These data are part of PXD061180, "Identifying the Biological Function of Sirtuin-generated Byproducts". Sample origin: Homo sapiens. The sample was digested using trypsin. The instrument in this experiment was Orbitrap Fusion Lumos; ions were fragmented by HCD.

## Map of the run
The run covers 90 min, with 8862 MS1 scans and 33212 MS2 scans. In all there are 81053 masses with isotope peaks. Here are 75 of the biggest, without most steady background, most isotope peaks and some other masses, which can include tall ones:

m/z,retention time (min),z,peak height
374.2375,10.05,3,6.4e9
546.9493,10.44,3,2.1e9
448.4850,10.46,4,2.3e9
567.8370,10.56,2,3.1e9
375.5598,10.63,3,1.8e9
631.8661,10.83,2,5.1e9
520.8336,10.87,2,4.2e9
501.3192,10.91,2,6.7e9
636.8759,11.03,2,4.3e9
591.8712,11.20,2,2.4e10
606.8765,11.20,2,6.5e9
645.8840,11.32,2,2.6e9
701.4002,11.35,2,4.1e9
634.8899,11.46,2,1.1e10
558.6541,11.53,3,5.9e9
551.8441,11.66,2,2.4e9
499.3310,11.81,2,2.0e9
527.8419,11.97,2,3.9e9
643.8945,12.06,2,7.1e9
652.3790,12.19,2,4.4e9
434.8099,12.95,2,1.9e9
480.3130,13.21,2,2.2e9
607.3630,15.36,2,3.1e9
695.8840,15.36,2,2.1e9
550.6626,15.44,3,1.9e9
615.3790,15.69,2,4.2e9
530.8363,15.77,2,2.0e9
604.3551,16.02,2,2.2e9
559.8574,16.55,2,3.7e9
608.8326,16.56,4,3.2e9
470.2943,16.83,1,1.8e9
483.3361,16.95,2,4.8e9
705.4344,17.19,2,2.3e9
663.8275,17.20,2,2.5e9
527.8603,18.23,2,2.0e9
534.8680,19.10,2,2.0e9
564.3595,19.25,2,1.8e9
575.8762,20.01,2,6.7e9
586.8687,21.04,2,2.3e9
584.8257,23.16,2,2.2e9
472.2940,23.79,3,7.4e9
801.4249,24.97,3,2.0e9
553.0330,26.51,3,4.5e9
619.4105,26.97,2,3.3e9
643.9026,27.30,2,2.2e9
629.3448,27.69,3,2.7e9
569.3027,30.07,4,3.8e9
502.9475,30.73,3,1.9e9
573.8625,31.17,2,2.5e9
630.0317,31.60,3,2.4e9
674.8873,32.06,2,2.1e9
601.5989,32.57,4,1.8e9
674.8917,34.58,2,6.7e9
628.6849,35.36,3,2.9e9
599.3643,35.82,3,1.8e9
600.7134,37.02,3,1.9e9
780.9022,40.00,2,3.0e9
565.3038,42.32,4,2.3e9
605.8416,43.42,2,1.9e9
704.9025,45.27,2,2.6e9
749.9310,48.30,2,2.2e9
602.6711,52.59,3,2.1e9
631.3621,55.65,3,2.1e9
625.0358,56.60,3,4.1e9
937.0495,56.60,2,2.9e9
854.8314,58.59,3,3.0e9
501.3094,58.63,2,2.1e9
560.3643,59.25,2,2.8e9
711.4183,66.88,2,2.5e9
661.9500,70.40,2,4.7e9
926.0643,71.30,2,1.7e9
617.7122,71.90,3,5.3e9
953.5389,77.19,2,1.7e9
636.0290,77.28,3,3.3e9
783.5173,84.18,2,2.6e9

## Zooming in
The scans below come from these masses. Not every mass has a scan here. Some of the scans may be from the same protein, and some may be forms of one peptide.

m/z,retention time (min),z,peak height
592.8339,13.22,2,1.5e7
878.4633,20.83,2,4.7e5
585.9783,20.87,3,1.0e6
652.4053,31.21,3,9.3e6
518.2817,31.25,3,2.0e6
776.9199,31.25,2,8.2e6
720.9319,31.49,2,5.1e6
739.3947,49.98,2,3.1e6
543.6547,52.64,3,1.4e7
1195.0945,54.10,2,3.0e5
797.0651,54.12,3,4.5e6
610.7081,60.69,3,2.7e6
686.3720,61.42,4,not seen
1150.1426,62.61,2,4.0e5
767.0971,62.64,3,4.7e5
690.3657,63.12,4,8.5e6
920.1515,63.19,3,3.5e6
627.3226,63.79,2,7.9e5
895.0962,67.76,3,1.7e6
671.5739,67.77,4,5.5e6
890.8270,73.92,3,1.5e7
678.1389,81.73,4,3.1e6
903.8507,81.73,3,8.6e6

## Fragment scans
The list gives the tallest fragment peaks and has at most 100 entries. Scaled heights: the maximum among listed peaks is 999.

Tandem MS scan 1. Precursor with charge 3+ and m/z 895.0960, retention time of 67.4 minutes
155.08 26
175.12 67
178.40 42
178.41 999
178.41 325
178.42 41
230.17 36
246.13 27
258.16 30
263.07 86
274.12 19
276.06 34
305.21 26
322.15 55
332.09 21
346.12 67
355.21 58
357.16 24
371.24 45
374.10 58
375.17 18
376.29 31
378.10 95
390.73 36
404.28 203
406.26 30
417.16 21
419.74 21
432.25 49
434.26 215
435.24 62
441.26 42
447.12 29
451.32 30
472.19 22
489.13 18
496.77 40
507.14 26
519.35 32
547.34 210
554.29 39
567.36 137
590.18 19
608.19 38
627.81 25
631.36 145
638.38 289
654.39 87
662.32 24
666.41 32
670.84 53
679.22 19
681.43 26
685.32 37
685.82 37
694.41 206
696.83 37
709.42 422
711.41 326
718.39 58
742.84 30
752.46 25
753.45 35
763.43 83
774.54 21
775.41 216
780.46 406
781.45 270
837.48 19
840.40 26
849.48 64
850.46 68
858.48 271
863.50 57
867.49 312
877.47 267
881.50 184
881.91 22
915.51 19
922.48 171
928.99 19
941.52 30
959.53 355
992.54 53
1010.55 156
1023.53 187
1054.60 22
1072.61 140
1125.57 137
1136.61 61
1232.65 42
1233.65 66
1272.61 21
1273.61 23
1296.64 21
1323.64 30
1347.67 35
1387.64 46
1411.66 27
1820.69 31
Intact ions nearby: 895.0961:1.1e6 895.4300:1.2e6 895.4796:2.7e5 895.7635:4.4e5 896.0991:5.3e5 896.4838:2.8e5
Annotation:
y1+: 175.12
y2-CH4SO+: 258.16
intact tag: 305.21
y2+: 322.15
internal TED: 346.12
internal C[Carbamidomethyl]LT-H2O: 357.16
y3-CH4SO+: 371.24
internal C[Carbamidomethyl]LT: 375.17
a1+: 376.29
internal DM[Oxidation]D: 378.10
b1+: 404.28
internal ATED: 417.16
y3+: 435.24
internal EDM[Oxidation]D: 507.14
y5-CH4SO+: 567.36
y5+: 631.36
b3+: 638.38
y6-CH4SO+: 654.39
a4+: 681.43
b4+: 709.42
y7-CH4SO+: 711.41
y6+: 718.39
a5+: 752.46
y7+: 775.41
b5+: 780.46
y8-CH4SO+: 858.48
b6-H2O+: 863.50
b6+: 881.50
y8+: 922.48
y9-CH4SO+: 959.53
b7-H2O+: 992.54
b7+: 1010.55
y9+: 1023.53
y10-CH4SO+: 1072.61
b8+: 1125.57
y10+: 1136.61
y11-CH4SO+: 1232.65
b9+: 1272.61
b9+ isotope: 1273.61
y11+: 1296.64
b10-CH4SO+: 1323.64
y12-CH4SO+: 1347.67
b10+: 1387.64
y12+: 1411.66
Proposed peptide: [TMTpro]-VYAAATEDM[Oxidation]DC[Carbamidomethyl]LTFGSPVLM[Oxidation]R - high
From: Flap endonuclease 1 (FEN1, P39748)

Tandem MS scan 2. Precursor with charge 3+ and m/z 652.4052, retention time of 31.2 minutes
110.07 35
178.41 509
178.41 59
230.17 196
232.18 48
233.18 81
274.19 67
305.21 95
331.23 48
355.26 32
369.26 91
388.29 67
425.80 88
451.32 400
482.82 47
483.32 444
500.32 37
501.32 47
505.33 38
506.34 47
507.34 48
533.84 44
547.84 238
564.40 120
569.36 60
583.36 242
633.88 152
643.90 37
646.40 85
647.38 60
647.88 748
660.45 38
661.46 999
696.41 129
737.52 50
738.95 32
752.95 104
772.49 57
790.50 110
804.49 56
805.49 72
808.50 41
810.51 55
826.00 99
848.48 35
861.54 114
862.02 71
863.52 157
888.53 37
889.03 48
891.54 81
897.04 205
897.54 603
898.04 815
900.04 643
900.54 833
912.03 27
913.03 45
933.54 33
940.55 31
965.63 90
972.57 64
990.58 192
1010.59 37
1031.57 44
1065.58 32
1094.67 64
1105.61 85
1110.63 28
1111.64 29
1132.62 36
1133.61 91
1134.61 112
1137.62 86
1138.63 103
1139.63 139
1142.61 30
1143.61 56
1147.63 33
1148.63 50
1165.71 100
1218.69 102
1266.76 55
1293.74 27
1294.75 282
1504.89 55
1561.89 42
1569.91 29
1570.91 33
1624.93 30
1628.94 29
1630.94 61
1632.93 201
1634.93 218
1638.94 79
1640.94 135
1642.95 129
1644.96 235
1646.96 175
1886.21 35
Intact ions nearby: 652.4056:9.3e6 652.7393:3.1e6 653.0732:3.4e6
Annotation:
intact tag: 305.21
y3++: 331.23
b1++: 369.26
b2++: 425.80
y1+: 451.32
b3++: 483.32
b4++: 547.84
y2+: 564.40
b5++: 583.36
parent-H2O+++: 646.40
b6++: 647.88
y3+: 661.46
b7++: 696.41
b1+: 737.52
b8++: 752.95
y4-H2O+: 772.49
y4+: 790.50
y5+: 861.54
b3+: 965.63
y6-H2O+: 972.57
y6+: 990.58
b4+: 1094.67
y7+: 1105.61
b5+: 1165.71
y8+: 1218.69
a6+: 1266.76
b6+: 1294.75
b8+: 1504.89
Proposed peptide: [TMTpro]-K[TMTpro]LDEAEPLK[TMTpro] - high
From: Zinc finger protein 407 (ZNF407, Q9C0G0)

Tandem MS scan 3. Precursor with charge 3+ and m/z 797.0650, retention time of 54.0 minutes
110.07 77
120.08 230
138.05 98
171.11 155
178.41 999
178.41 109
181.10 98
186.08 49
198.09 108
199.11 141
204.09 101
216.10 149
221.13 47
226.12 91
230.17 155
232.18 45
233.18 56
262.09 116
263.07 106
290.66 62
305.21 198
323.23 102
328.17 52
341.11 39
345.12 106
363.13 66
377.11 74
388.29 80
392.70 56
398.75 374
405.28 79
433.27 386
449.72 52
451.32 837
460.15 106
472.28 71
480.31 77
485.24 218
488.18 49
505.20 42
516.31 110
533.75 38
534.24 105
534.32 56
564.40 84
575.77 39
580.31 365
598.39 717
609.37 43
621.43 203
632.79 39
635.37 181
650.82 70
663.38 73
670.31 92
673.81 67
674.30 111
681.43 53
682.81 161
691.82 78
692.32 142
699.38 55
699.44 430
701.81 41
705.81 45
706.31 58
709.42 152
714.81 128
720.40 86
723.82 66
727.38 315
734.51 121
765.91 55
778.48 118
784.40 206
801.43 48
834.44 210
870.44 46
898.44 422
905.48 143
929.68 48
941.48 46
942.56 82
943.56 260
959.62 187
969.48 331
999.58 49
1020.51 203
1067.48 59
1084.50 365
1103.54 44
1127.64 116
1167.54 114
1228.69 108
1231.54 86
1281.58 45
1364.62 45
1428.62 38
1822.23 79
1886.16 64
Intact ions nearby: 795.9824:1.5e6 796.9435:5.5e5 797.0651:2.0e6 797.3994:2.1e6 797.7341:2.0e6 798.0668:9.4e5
Annotation:
F immonium: 120.08
internal PT-CO: 171.11
internal PT-H2O: 181.10
internal NT-H2O: 198.09
internal PT: 199.11
internal NT: 216.10
internal M[Oxidation]N: 262.09
internal DM[Oxidation]: 263.07
intact tag: 305.21
internal M[Oxidation]NT-H2O: 345.12
internal M[Oxidation]NT: 363.13
internal DM[Oxidation]N: 377.11
y4++: 398.75
a1+: 405.28
b1+: 433.27
y1+: 451.32
y5++: 472.28
b2-CH4SO+: 516.31
b2+: 580.31
y2+: 598.39
b3-CH4SO+: 663.38
y3-H2O+: 681.43
a3+: 699.38
y3+: 699.44
b4-CH4SO+: 720.40
b3+: 727.38
y4-H2O+: 778.48
b4+: 784.40
b5-CH4SO+: 834.44
a5+: 870.44
b5+: 898.44
b6-CH4SO+: 905.48
a6+: 941.48
y5+: 943.56
b6+: 969.48
b7-CH4SO+: 1020.51
b7-NH3+: 1067.48
b7+: 1084.50
b8-CH4SO+: 1167.54
b8+: 1231.54
b9-CH4SO+: 1281.58
b10-H2O+: 1428.62
Proposed peptide: [TMTpro]-QM[Oxidation]FGNADM[Oxidation]NTFPTFK[TMTpro] - high
From: ATP synthase peripheral stalk subunit F6, mitochondrial (ATP5PF, P18859)

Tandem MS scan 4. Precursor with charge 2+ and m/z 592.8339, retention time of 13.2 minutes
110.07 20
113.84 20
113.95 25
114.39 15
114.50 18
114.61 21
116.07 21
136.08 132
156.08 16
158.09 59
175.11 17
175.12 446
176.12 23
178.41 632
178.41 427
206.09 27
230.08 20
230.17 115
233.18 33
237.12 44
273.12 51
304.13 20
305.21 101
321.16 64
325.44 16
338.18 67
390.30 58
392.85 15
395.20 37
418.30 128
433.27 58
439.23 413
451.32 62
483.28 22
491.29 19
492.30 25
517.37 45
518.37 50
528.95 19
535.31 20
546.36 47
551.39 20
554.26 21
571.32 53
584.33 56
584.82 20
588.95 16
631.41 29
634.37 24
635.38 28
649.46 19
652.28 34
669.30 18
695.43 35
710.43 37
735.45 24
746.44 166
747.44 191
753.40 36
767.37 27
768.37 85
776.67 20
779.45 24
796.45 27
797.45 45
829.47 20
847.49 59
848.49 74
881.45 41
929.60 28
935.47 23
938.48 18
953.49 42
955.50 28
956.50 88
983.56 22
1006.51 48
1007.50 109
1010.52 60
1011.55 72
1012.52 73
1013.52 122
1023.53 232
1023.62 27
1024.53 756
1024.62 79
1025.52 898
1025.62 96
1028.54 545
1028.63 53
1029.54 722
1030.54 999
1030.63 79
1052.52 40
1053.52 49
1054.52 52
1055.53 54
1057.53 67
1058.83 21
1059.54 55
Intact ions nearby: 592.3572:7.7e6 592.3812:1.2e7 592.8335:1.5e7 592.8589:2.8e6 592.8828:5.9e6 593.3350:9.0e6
Annotation:
Y immonium: 136.08
y1-NH3+: 158.09
y1+: 175.12
intact tag: 305.21
y2-NH3+: 321.16
y2+: 338.18
a1+: 390.30
b1+: 418.30
y3+: 439.23
b2+: 517.37
y4+: 554.26
b3+: 631.41
b4+: 746.44
y6+: 767.37
b5-H2O+: 829.47
b5+: 847.49
Proposed peptide: [TMTpro]-IVNDTYR - high
From: Cyclin-C (CCNC, P24863)

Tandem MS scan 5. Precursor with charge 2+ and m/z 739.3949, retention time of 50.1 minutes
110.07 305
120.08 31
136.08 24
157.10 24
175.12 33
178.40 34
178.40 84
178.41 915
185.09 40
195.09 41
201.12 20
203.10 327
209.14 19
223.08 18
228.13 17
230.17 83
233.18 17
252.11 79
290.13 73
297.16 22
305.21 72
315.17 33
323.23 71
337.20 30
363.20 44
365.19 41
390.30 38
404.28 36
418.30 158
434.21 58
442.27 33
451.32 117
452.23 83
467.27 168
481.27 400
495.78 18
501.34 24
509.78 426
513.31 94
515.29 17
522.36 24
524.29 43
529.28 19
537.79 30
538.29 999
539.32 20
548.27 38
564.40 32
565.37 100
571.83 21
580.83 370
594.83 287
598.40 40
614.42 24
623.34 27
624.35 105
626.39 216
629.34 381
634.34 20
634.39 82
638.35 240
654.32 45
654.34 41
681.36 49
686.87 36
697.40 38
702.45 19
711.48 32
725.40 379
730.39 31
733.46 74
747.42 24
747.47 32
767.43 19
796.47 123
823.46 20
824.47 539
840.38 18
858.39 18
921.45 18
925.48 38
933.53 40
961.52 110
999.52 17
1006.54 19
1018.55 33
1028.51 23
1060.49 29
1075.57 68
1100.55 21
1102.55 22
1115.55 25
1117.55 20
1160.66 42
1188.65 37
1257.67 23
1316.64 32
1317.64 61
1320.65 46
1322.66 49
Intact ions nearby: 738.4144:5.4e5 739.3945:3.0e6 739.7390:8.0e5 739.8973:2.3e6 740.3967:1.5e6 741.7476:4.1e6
Annotation:
H immonium: 110.07
F immonium: 120.08
y2-H2O+: 185.09
internal HG: 195.09
internal LS: 201.12
y2+: 203.10
internal GGL: 228.13
internal HGG: 252.11
y3+: 290.13
intact tag: 305.21
internal GGLS: 315.17
internal HGGL: 365.19
a1+: 390.30
b1+: 418.30
b5++: 481.27
b6++: 509.78
b7-H2O++: 529.28
b7++: 538.29
b2+: 565.37
b8++: 594.83
b9-H2O++: 629.34
b9++: 638.35
y7+: 654.32
b10++: 686.87
a3+: 697.40
b3+: 725.40
parent-H2O++: 730.39
a4+: 796.47
b4+: 824.47
a5+: 933.53
b5+: 961.52
b6+: 1018.55
y10+: 1060.49
b7+: 1075.57
a8+: 1160.66
b8+: 1188.65
b9-H2O+: 1257.67
Proposed peptide: [TMTpro]-IFC[Carbamidomethyl]VHGGLSPS - high
From: Serine/threonine-protein phosphatase 4 catalytic subunit (PPP4C, P60510)

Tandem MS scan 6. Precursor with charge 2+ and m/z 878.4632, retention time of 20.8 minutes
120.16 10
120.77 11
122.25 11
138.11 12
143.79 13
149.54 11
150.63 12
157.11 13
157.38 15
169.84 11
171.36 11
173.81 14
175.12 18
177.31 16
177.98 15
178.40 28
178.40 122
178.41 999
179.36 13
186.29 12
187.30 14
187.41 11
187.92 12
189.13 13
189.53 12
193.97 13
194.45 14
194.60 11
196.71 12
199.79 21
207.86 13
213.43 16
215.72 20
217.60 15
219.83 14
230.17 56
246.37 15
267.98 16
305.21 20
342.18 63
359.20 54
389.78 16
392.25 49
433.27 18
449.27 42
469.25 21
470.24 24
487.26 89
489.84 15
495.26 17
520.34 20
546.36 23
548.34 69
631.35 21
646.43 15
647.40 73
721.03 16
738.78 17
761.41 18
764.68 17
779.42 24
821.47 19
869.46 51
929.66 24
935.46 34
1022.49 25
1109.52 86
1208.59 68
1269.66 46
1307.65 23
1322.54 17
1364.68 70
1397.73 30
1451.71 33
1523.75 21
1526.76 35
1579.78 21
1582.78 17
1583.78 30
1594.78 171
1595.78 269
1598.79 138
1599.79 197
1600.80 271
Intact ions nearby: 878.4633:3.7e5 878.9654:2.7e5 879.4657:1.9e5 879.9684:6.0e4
Annotation:
y1-H2O+: 157.11
y1+: 175.12
intact tag: 305.21
y3-NH3+: 342.18
y3+: 359.20
b1+: 392.25
b2+: 449.27
y4-H2O+: 469.25
y4-NH3+: 470.24
y4+: 487.26
a3+: 520.34
b3+: 548.34
b4+: 647.40
b6+: 821.47
parent-H2O++: 869.46
y8+: 935.46
y9+: 1022.49
y10+: 1109.52
y11+: 1208.59
b10+: 1269.66
y12+: 1307.65
y13+: 1364.68
b11+: 1397.73
Proposed peptide: [TMTpro]-SGVVSSATFEQPSR - high
From: CDP-diacylglycerol--glycerol-3-phosphate 3-phosphatidyltransferase, mitochondrial (PGS1, Q32NB8)

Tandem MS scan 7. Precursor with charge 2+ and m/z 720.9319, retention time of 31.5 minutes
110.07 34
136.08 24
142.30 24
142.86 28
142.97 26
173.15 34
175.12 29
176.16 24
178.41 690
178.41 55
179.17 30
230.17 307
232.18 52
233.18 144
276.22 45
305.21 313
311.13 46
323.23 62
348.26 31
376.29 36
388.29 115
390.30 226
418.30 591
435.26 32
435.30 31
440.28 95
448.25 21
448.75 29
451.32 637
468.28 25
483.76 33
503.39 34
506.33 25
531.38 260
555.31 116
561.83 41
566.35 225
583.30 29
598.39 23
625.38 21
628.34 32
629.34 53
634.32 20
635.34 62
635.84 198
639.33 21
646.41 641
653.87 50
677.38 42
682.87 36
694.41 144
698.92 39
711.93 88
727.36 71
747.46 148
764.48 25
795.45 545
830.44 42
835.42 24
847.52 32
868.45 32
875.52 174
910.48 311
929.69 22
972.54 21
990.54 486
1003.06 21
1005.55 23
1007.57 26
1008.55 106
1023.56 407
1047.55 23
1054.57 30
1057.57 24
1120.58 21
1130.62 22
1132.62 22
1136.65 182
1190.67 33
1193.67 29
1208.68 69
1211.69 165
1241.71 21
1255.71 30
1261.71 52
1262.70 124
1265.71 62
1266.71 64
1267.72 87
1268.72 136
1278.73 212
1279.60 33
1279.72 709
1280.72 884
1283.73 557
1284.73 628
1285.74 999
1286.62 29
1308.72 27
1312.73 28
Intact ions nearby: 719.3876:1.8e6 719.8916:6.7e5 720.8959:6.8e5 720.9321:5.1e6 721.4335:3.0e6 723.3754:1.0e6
Annotation:
intact tag: 305.21
a1+: 390.30
b1+: 418.30
y1+: 451.32
a2+: 503.39
b2+: 531.38
y2+: 566.35
b3+: 646.41
y3-NH3+: 677.38
y3+: 694.41
parent-H2O++: 711.93
b4+: 747.46
y4+: 795.45
a5+: 847.52
b5+: 875.52
y5+: 910.48
b6-H2O+: 972.54
b6+: 990.54
y6-H2O+: 1005.55
y6+: 1023.56
Proposed peptide: [TMTpro]-LLDTQDK[TMTpro] - high
From: BRCA1-A complex subunit Abraxas 1 (ABRAXAS1, Q6UWZ7)

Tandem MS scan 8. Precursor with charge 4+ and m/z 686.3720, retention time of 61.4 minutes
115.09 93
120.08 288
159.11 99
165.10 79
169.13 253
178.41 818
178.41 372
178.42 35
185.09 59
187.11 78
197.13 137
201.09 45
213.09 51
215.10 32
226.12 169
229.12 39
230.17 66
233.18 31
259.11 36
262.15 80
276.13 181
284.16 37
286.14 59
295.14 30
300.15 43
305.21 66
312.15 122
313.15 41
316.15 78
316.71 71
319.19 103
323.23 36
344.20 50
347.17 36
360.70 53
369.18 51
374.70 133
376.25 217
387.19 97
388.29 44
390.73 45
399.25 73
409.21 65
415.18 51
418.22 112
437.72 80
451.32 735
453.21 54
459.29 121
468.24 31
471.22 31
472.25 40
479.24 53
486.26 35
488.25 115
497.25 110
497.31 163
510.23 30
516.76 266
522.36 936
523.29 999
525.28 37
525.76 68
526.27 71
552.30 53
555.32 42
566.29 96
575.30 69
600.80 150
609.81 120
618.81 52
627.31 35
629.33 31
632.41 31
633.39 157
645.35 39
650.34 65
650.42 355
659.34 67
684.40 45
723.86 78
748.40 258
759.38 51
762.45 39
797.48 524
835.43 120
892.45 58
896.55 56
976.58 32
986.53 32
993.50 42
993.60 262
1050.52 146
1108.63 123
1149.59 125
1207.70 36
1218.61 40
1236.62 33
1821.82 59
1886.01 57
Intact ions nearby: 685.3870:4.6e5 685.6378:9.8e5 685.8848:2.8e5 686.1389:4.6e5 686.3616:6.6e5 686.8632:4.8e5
Annotation:
F immonium: 120.08
internal VS-CO: 159.11
internal PV-CO: 169.13
internal DP-CO: 185.09
internal VS: 187.11
internal PV: 197.13
internal EA: 201.09
internal DP: 213.09
internal VD: 215.10
internal PQ: 226.12
internal VE: 229.12
internal FQ: 276.13
internal AVD: 286.14
internal PQS-H2O: 295.14
internal VEA: 300.15
intact tag: 305.21
internal VDP: 312.15
internal PQS: 313.15
internal SVE: 316.15
internal PVF: 344.20
internal FQA: 347.17
b1+: 376.25
internal SVEA: 387.19
y4-NH3++: 390.73
y4++: 399.25
internal EAVD: 415.18
y1+: 451.32
b2-CH4SO+: 459.29
internal PQSGT: 471.22
internal PVFQ: 472.25
y6++: 497.31
y2+: 522.36
b2+: 523.29
y3-H2O+: 632.41
y3-NH3+: 633.39
y3+: 650.42
b4-CH4SO+: 684.40
b4+: 748.40
y4+: 797.48
b5+: 835.43
b6+: 892.45
y5+: 896.55
y6-NH3+: 976.58
b8-CH4SO+: 986.53
b7+: 993.50
y6+: 993.60
b8+: 1050.52
y7+: 1108.63
b9+: 1149.59
y8+: 1207.70
b10-H2O+: 1218.61
b10+: 1236.62
Proposed peptide: [TMTpro]-AM[Oxidation]PQSGTGVSVEAVDPVFQAK[TMTpro] - high
From: 26S proteasome non-ATPase regulatory subunit 14 (PSMD14, O00487)

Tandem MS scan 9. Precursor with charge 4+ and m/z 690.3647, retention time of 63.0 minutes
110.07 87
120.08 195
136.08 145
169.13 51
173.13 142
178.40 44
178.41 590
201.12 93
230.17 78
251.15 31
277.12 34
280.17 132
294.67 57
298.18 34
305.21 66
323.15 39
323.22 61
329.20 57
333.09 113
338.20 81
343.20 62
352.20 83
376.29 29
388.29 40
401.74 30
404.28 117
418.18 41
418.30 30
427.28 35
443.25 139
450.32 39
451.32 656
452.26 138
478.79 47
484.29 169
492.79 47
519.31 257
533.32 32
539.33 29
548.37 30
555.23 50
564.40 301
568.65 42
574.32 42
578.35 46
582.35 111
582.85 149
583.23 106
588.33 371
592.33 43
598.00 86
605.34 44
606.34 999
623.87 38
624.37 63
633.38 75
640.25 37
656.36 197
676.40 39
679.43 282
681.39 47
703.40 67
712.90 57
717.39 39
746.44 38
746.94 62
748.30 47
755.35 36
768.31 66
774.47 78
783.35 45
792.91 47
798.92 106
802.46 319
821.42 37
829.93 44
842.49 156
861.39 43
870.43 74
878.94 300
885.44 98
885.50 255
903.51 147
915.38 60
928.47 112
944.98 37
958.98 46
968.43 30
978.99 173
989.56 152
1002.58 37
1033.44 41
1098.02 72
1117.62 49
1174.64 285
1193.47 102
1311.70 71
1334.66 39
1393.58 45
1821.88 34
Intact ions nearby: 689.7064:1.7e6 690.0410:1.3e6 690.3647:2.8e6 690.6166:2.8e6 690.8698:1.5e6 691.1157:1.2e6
Annotation:
H immonium: 110.07
F immonium: 120.08
Y immonium: 136.08
internal VT-CO: 173.13
internal VT: 201.12
internal IH: 251.15
internal PVT-H2O: 280.17
internal PVT: 298.18
intact tag: 305.21
internal HGQ: 323.15
internal C[Carbamidomethyl]GD: 333.09
a1+: 376.29
b1+: 404.28
internal TVC[Carbamidomethyl]G: 418.18
y1+: 451.32
b2+: 519.31
y2+: 564.40
a3+: 578.35
b3-H2O+: 588.33
b3+: 606.34
y8++: 656.36
y3+: 679.43
b4+: 703.40
y9++: 712.90
a5+: 774.47
b12++: 792.91
y11++: 798.92
b5+: 802.46
b13++: 821.42
y4+: 842.49
y12-NH3++: 870.43
y12++: 878.94
b14++: 885.44
b6-H2O+: 885.50
b6+: 903.51
y13++: 928.47
b15++: 958.98
y14++: 978.99
y5+: 989.56
b7+: 1002.58
b17++: 1098.02
y6+: 1117.62
y7+: 1174.64
y8+: 1311.70
b10+: 1334.66
Proposed peptide: [TMTpro]-VDSPVTVC[Carbamidomethyl]GDIHGQFYDLK[TMTpro] - high
From: Serine/threonine-protein phosphatase 4 catalytic subunit (PPP4C, P60510)

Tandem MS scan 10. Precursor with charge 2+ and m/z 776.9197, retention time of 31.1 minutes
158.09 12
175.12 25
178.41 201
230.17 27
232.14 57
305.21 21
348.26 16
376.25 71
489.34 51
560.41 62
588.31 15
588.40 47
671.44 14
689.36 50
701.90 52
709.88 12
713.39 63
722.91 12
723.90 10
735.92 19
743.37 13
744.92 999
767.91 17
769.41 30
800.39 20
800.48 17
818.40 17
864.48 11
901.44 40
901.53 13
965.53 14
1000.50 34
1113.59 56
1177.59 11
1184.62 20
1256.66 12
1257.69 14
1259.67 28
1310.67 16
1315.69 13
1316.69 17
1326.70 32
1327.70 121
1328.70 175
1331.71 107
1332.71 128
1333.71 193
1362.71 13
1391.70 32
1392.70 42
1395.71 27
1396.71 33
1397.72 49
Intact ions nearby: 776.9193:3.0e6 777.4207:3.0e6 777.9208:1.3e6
Annotation:
y1-NH3+: 158.09
y1+: 175.12
y2+: 232.14
intact tag: 305.21
a1+: 348.26
b1+: 376.25
b2+: 489.34
a3+: 560.41
y5+: 588.31
b3+: 588.40
b4-CH4SO+: 671.44
y6+: 689.36
parent-CH4SO++: 744.92
parent-H2O++: 767.91
y7-H2O+: 800.39
b5-CH4SO+: 800.48
y7+: 818.40
b5+: 864.48
y8-CH4SO+: 901.44
b6-CH4SO+: 901.53
b6+: 965.53
y9-CH4SO+: 1000.50
y10-CH4SO+: 1113.59
y10+: 1177.59
Proposed peptide: [TMTpro]-ALVM[Oxidation]ETLNEGR - high
From: RUS family member 1 (RUSF1, Q96GQ5)

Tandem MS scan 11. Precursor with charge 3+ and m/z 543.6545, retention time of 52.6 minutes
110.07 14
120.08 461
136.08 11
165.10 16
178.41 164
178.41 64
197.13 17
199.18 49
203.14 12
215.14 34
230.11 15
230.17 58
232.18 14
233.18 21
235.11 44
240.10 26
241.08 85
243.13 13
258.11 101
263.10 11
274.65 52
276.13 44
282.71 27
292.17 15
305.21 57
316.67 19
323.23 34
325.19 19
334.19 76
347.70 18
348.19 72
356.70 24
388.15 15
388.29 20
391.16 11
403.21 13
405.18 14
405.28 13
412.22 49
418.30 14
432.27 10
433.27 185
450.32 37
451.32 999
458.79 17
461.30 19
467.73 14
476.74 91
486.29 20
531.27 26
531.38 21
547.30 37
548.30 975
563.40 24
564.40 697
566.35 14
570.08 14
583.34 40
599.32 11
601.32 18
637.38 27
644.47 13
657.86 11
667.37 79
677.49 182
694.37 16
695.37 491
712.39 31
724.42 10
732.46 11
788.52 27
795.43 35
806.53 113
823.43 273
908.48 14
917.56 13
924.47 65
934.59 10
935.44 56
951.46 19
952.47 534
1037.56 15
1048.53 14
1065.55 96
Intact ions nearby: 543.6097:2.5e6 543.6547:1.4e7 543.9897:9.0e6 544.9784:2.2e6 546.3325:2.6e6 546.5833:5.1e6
Annotation:
F immonium: 120.08
internal EL-CO: 215.14
internal QE-CO: 230.11
internal DF-CO: 235.11
internal QE-H2O: 240.10
internal EL: 243.13
internal QE: 258.11
internal DF: 263.10
internal FQ: 276.13
y2++: 282.71
intact tag: 305.21
internal DFQ: 391.16
internal FQE: 405.18
a1+: 405.28
b1+: 433.27
y1+: 451.32
y5-H2O++: 458.79
b2-NH3+: 531.27
b2+: 548.30
y2+: 564.40
a3+: 667.37
y3+: 677.49
b3+: 695.37
y4-H2O+: 788.52
a4+: 795.43
y4+: 806.53
b4+: 823.43
y5-NH3+: 917.56
a5+: 924.47
y5+: 934.59
b5-NH3+: 935.44
b5+: 952.47
a6+: 1037.56
b6-NH3+: 1048.53
b6+: 1065.55
Proposed peptide: [TMTpro]-QDFQELIK[TMTpro] - high
From: Vacuolar protein sorting-associated protein 33B (VPS33B, Q9H267)

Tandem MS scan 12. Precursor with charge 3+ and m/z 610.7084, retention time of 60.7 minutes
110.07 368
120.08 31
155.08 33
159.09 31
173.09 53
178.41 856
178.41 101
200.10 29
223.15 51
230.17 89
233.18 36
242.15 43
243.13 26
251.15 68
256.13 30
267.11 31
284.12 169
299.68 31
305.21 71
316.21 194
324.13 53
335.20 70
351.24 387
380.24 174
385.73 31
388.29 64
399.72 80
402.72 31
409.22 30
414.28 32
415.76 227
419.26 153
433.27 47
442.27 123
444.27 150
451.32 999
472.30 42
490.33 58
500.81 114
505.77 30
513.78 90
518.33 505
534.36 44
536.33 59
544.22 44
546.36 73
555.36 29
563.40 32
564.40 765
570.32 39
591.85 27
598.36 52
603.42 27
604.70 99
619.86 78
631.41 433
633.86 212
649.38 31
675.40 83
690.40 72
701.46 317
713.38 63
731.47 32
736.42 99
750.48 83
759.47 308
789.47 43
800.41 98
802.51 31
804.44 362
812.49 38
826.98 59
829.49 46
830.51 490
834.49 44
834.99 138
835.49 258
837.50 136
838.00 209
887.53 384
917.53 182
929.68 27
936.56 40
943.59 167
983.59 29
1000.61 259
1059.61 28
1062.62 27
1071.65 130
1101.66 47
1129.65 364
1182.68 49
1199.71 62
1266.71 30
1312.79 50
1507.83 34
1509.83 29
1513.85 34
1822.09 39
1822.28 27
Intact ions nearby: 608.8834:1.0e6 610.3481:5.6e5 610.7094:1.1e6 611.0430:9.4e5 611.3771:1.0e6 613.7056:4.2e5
Annotation:
H immonium: 110.07
internal QA: 200.10
internal HL-CO: 223.15
internal IQ: 242.15
internal HL: 251.15
internal EH: 267.11
intact tag: 305.21
internal GEH: 324.13
y3++: 351.24
y4++: 415.76
b1+: 419.26
y5++: 444.27
y1+: 451.32
a2+: 490.33
y6++: 500.81
b2+: 518.33
y7++: 536.33
y2+: 564.40
y8-NH3++: 591.85
a3+: 603.42
parent-H2O+++: 604.70
b3+: 631.41
b9++: 633.86
b10++: 690.40
y3+: 701.46
a4+: 731.47
b4+: 759.47
a5+: 802.51
b5-H2O+: 812.49
b5+: 830.51
y5+: 887.53
b6+: 943.59
b7-NH3+: 983.59
b7+: 1000.61
y7+: 1071.65
a8+: 1101.66
b8+: 1129.65
y8-NH3+: 1182.68
y8+: 1199.71
b9+: 1266.71
y9+: 1312.79
Proposed peptide: [TMTpro]-NVIQALGEHLK[TMTpro] - high
From: Cyclin-C (CCNC, P24863)

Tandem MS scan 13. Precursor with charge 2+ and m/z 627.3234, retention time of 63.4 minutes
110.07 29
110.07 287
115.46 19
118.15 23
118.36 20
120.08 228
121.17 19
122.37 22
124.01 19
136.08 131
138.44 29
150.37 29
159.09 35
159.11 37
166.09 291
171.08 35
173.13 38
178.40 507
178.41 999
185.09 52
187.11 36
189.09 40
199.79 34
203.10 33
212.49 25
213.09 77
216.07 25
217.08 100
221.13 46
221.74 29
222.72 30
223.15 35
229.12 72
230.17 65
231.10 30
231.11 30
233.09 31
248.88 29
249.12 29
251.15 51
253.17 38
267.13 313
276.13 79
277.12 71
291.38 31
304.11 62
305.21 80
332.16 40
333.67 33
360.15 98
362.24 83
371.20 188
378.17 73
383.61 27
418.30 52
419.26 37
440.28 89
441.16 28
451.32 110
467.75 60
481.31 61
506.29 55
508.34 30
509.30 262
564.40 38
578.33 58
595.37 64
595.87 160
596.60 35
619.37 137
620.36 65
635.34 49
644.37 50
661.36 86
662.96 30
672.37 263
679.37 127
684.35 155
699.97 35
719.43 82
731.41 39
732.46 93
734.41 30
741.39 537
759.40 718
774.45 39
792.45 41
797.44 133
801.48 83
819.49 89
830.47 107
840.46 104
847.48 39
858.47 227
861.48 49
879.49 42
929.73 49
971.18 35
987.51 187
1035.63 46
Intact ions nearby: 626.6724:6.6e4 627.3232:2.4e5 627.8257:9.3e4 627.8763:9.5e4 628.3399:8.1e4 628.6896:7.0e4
Annotation:
F immonium: 120.08
Y immonium: 136.08
y1+: 166.09
y2-H2O+: 249.12
y2+: 267.13
intact tag: 305.21
b1+: 362.24
y3-H2O+: 378.17
a2+: 481.31
b2+: 509.30
a3+: 644.37
b3+: 672.37
a4+: 731.41
b4-H2O+: 741.39
b4+: 759.40
a5+: 830.47
b5-H2O+: 840.46
b5+: 858.47
b6+: 987.51
Proposed peptide: [TMTpro]-GFYSVETF - high
From: Serine/threonine-protein phosphatase 4 catalytic subunit (PPP4C, P60510)

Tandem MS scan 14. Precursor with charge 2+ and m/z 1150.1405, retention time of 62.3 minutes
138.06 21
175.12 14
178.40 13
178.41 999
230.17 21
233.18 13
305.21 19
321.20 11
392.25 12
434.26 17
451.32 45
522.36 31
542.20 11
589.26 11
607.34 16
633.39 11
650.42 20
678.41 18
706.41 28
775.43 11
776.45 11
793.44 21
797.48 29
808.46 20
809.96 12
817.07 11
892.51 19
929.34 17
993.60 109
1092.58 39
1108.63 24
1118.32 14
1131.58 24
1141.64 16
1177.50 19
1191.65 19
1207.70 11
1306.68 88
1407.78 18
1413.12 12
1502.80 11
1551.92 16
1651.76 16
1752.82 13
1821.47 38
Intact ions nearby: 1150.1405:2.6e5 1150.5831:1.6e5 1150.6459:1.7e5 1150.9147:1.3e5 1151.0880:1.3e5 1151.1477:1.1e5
Relative to scan 8, the neutral mass is about 443.19 Da lighter. Recurring here: scan 8's y1+, y2+, y3+, y4+, y6+, y7+ and y8+. Moved by the same mass: that scan's b5+ to 392.25 (b1+ here), b8+ to 607.34 (b4+ here), b9+ to 706.41 (b5+ here), b10+ to 793.44 (b6+ here).
Annotation:
intact tag: 305.21
b1+: 392.25
y1+: 451.32
y2+: 522.36
b4+: 607.34
y3-NH3+: 633.39
y3+: 650.42
a5+: 678.41
b5+: 706.41
b6-H2O+: 775.43
b6+: 793.44
y4+: 797.48
b7+: 892.51
y6+: 993.60
b9+: 1092.58
y7+: 1108.63
parent-NH3++: 1141.64
b10+: 1191.65
y8+: 1207.70
b11+: 1306.68
y10+: 1407.78
b13+: 1502.80
Proposed peptide: [TMTpro]-SGTGVSVEAVDPVFQAK[TMTpro] - high
From: 26S proteasome non-ATPase regulatory subunit 14 (PSMD14, O00487)

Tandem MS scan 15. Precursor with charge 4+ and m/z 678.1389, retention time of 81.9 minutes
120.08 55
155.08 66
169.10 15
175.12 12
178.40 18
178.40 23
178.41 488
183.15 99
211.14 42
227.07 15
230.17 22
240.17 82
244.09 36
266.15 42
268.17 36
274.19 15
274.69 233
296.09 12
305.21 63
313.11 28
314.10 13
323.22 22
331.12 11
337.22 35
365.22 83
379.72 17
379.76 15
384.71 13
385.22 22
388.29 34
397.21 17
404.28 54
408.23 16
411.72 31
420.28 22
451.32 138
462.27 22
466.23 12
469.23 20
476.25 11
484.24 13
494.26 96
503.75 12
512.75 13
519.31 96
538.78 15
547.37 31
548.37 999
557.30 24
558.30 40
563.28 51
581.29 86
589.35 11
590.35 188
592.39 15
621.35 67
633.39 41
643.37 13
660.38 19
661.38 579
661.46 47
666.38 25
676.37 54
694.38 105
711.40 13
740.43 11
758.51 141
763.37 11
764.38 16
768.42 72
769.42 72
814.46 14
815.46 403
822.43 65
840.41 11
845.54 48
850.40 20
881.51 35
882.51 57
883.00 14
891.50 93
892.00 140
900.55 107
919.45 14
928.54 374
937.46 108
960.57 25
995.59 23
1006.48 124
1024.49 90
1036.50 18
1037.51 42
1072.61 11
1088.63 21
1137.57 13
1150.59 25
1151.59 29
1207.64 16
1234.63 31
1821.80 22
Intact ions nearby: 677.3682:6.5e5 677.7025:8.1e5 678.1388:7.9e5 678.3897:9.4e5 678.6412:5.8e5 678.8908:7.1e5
Annotation:
internal PG: 155.08
internal AP: 169.10
internal IP-CO: 183.15
internal IP: 211.14
internal QD: 244.09
internal PPA: 266.15
internal PGI: 268.17
y2++: 274.69
intact tag: 305.21
internal QDS-H2O: 313.11
internal QDS: 331.12
internal PGIP: 365.22
y4++: 379.76
internal PAVE: 397.21
b1+: 404.28
y1+: 451.32
internal PAVES: 484.24
internal PPAVE: 494.26
b2+: 519.31
y2+: 548.37
internal PPAVES: 581.29
b3+: 590.35
a4+: 633.39
b4-H2O+: 643.37
b4+: 661.38
y3+: 661.46
b5-H2O+: 740.43
y4+: 758.51
b6+: 815.46
y5+: 845.54
y14-NH3++: 883.00
y14++: 891.50
y14++ isotope: 892.00
a7+: 900.55
b7+: 928.54
y6+: 960.57
y7+: 1088.63
Proposed peptide: [TMTpro]-VDAAPGIPPAVESIQDSPLPK[TMTpro] - high
From: Tubulin-specific chaperone C (TBCC, Q15814)

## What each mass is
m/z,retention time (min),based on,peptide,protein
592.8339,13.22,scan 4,[TMTpro]-IVNDTYR,CCNC
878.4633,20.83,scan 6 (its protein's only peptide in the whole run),[TMTpro]-SGVVSSATFEQPSR,PGS1 (rests on one peptide)
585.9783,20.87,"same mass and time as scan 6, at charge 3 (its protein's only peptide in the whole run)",[TMTpro]-SGVVSSATFEQPSR,PGS1 (rests on one peptide)
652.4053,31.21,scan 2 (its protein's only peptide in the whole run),[TMTpro]-K[TMTpro]LDEAEPLK[TMTpro],ZNF407 (rests on one peptide)
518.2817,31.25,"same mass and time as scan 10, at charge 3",[TMTpro]-ALVM[Oxidation]ETLNEGR,RUSF1
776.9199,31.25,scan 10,[TMTpro]-ALVM[Oxidation]ETLNEGR,RUSF1
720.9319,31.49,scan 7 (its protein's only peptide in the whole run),[TMTpro]-LLDTQDK[TMTpro],ABRAXAS1 (rests on one peptide)
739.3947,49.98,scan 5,[TMTpro]-IFC[Carbamidomethyl]VHGGLSPS,PPP4C
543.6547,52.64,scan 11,[TMTpro]-QDFQELIK[TMTpro],VPS33B
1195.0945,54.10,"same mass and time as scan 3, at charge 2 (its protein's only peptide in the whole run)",[TMTpro]-QM[Oxidation]FGNADM[Oxidation]NTFPTFK[TMTpro],ATP5PF (rests on one peptide)
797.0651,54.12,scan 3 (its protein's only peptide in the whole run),[TMTpro]-QM[Oxidation]FGNADM[Oxidation]NTFPTFK[TMTpro],ATP5PF (rests on one peptide)
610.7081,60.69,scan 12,[TMTpro]-NVIQALGEHLK[TMTpro],CCNC
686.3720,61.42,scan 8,[TMTpro]-AM[Oxidation]PQSGTGVSVEAVDPVFQAK[TMTpro],PSMD14
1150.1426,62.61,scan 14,[TMTpro]-SGTGVSVEAVDPVFQAK[TMTpro],PSMD14
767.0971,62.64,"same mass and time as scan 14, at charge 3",[TMTpro]-SGTGVSVEAVDPVFQAK[TMTpro],PSMD14
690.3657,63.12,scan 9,[TMTpro]-VDSPVTVC[Carbamidomethyl]GDIHGQFYDLK[TMTpro],PPP4C
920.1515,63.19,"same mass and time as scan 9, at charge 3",[TMTpro]-VDSPVTVC[Carbamidomethyl]GDIHGQFYDLK[TMTpro],PPP4C
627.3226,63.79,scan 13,[TMTpro]-GFYSVETF,PPP4C
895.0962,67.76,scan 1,[TMTpro]-VYAAATEDM[Oxidation]DC[Carbamidomethyl]LTFGSPVLM[Oxidation]R,FEN1
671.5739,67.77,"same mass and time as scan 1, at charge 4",[TMTpro]-VYAAATEDM[Oxidation]DC[Carbamidomethyl]LTFGSPVLM[Oxidation]R,FEN1
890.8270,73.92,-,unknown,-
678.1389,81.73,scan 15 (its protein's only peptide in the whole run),[TMTpro]-VDAAPGIPPAVESIQDSPLPK[TMTpro],TBCC (rests on one peptide)
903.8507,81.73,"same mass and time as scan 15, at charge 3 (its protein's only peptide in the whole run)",[TMTpro]-VDAAPGIPPAVESIQDSPLPK[TMTpro],TBCC (rests on one peptide)

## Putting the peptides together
- Scans 4 and 12: 2 peptides of Cyclin-C (CCNC, P24863). These scans cover residues 46-56 and 179-185 of its 283 residues.
- Scans 5, 9 and 13: 3 peptides of Serine/threonine-protein phosphatase 4 catalytic subunit (PPP4C, P60510). These scans cover residues 45-63, 87-94 and 160-170 of its 307 residues.
- Scans 8 and 14: 2 peptides of 26S proteasome non-ATPase regulatory subunit 14 (PSMD14, O00487). These scans cover residues 74-94 of its 310 residues.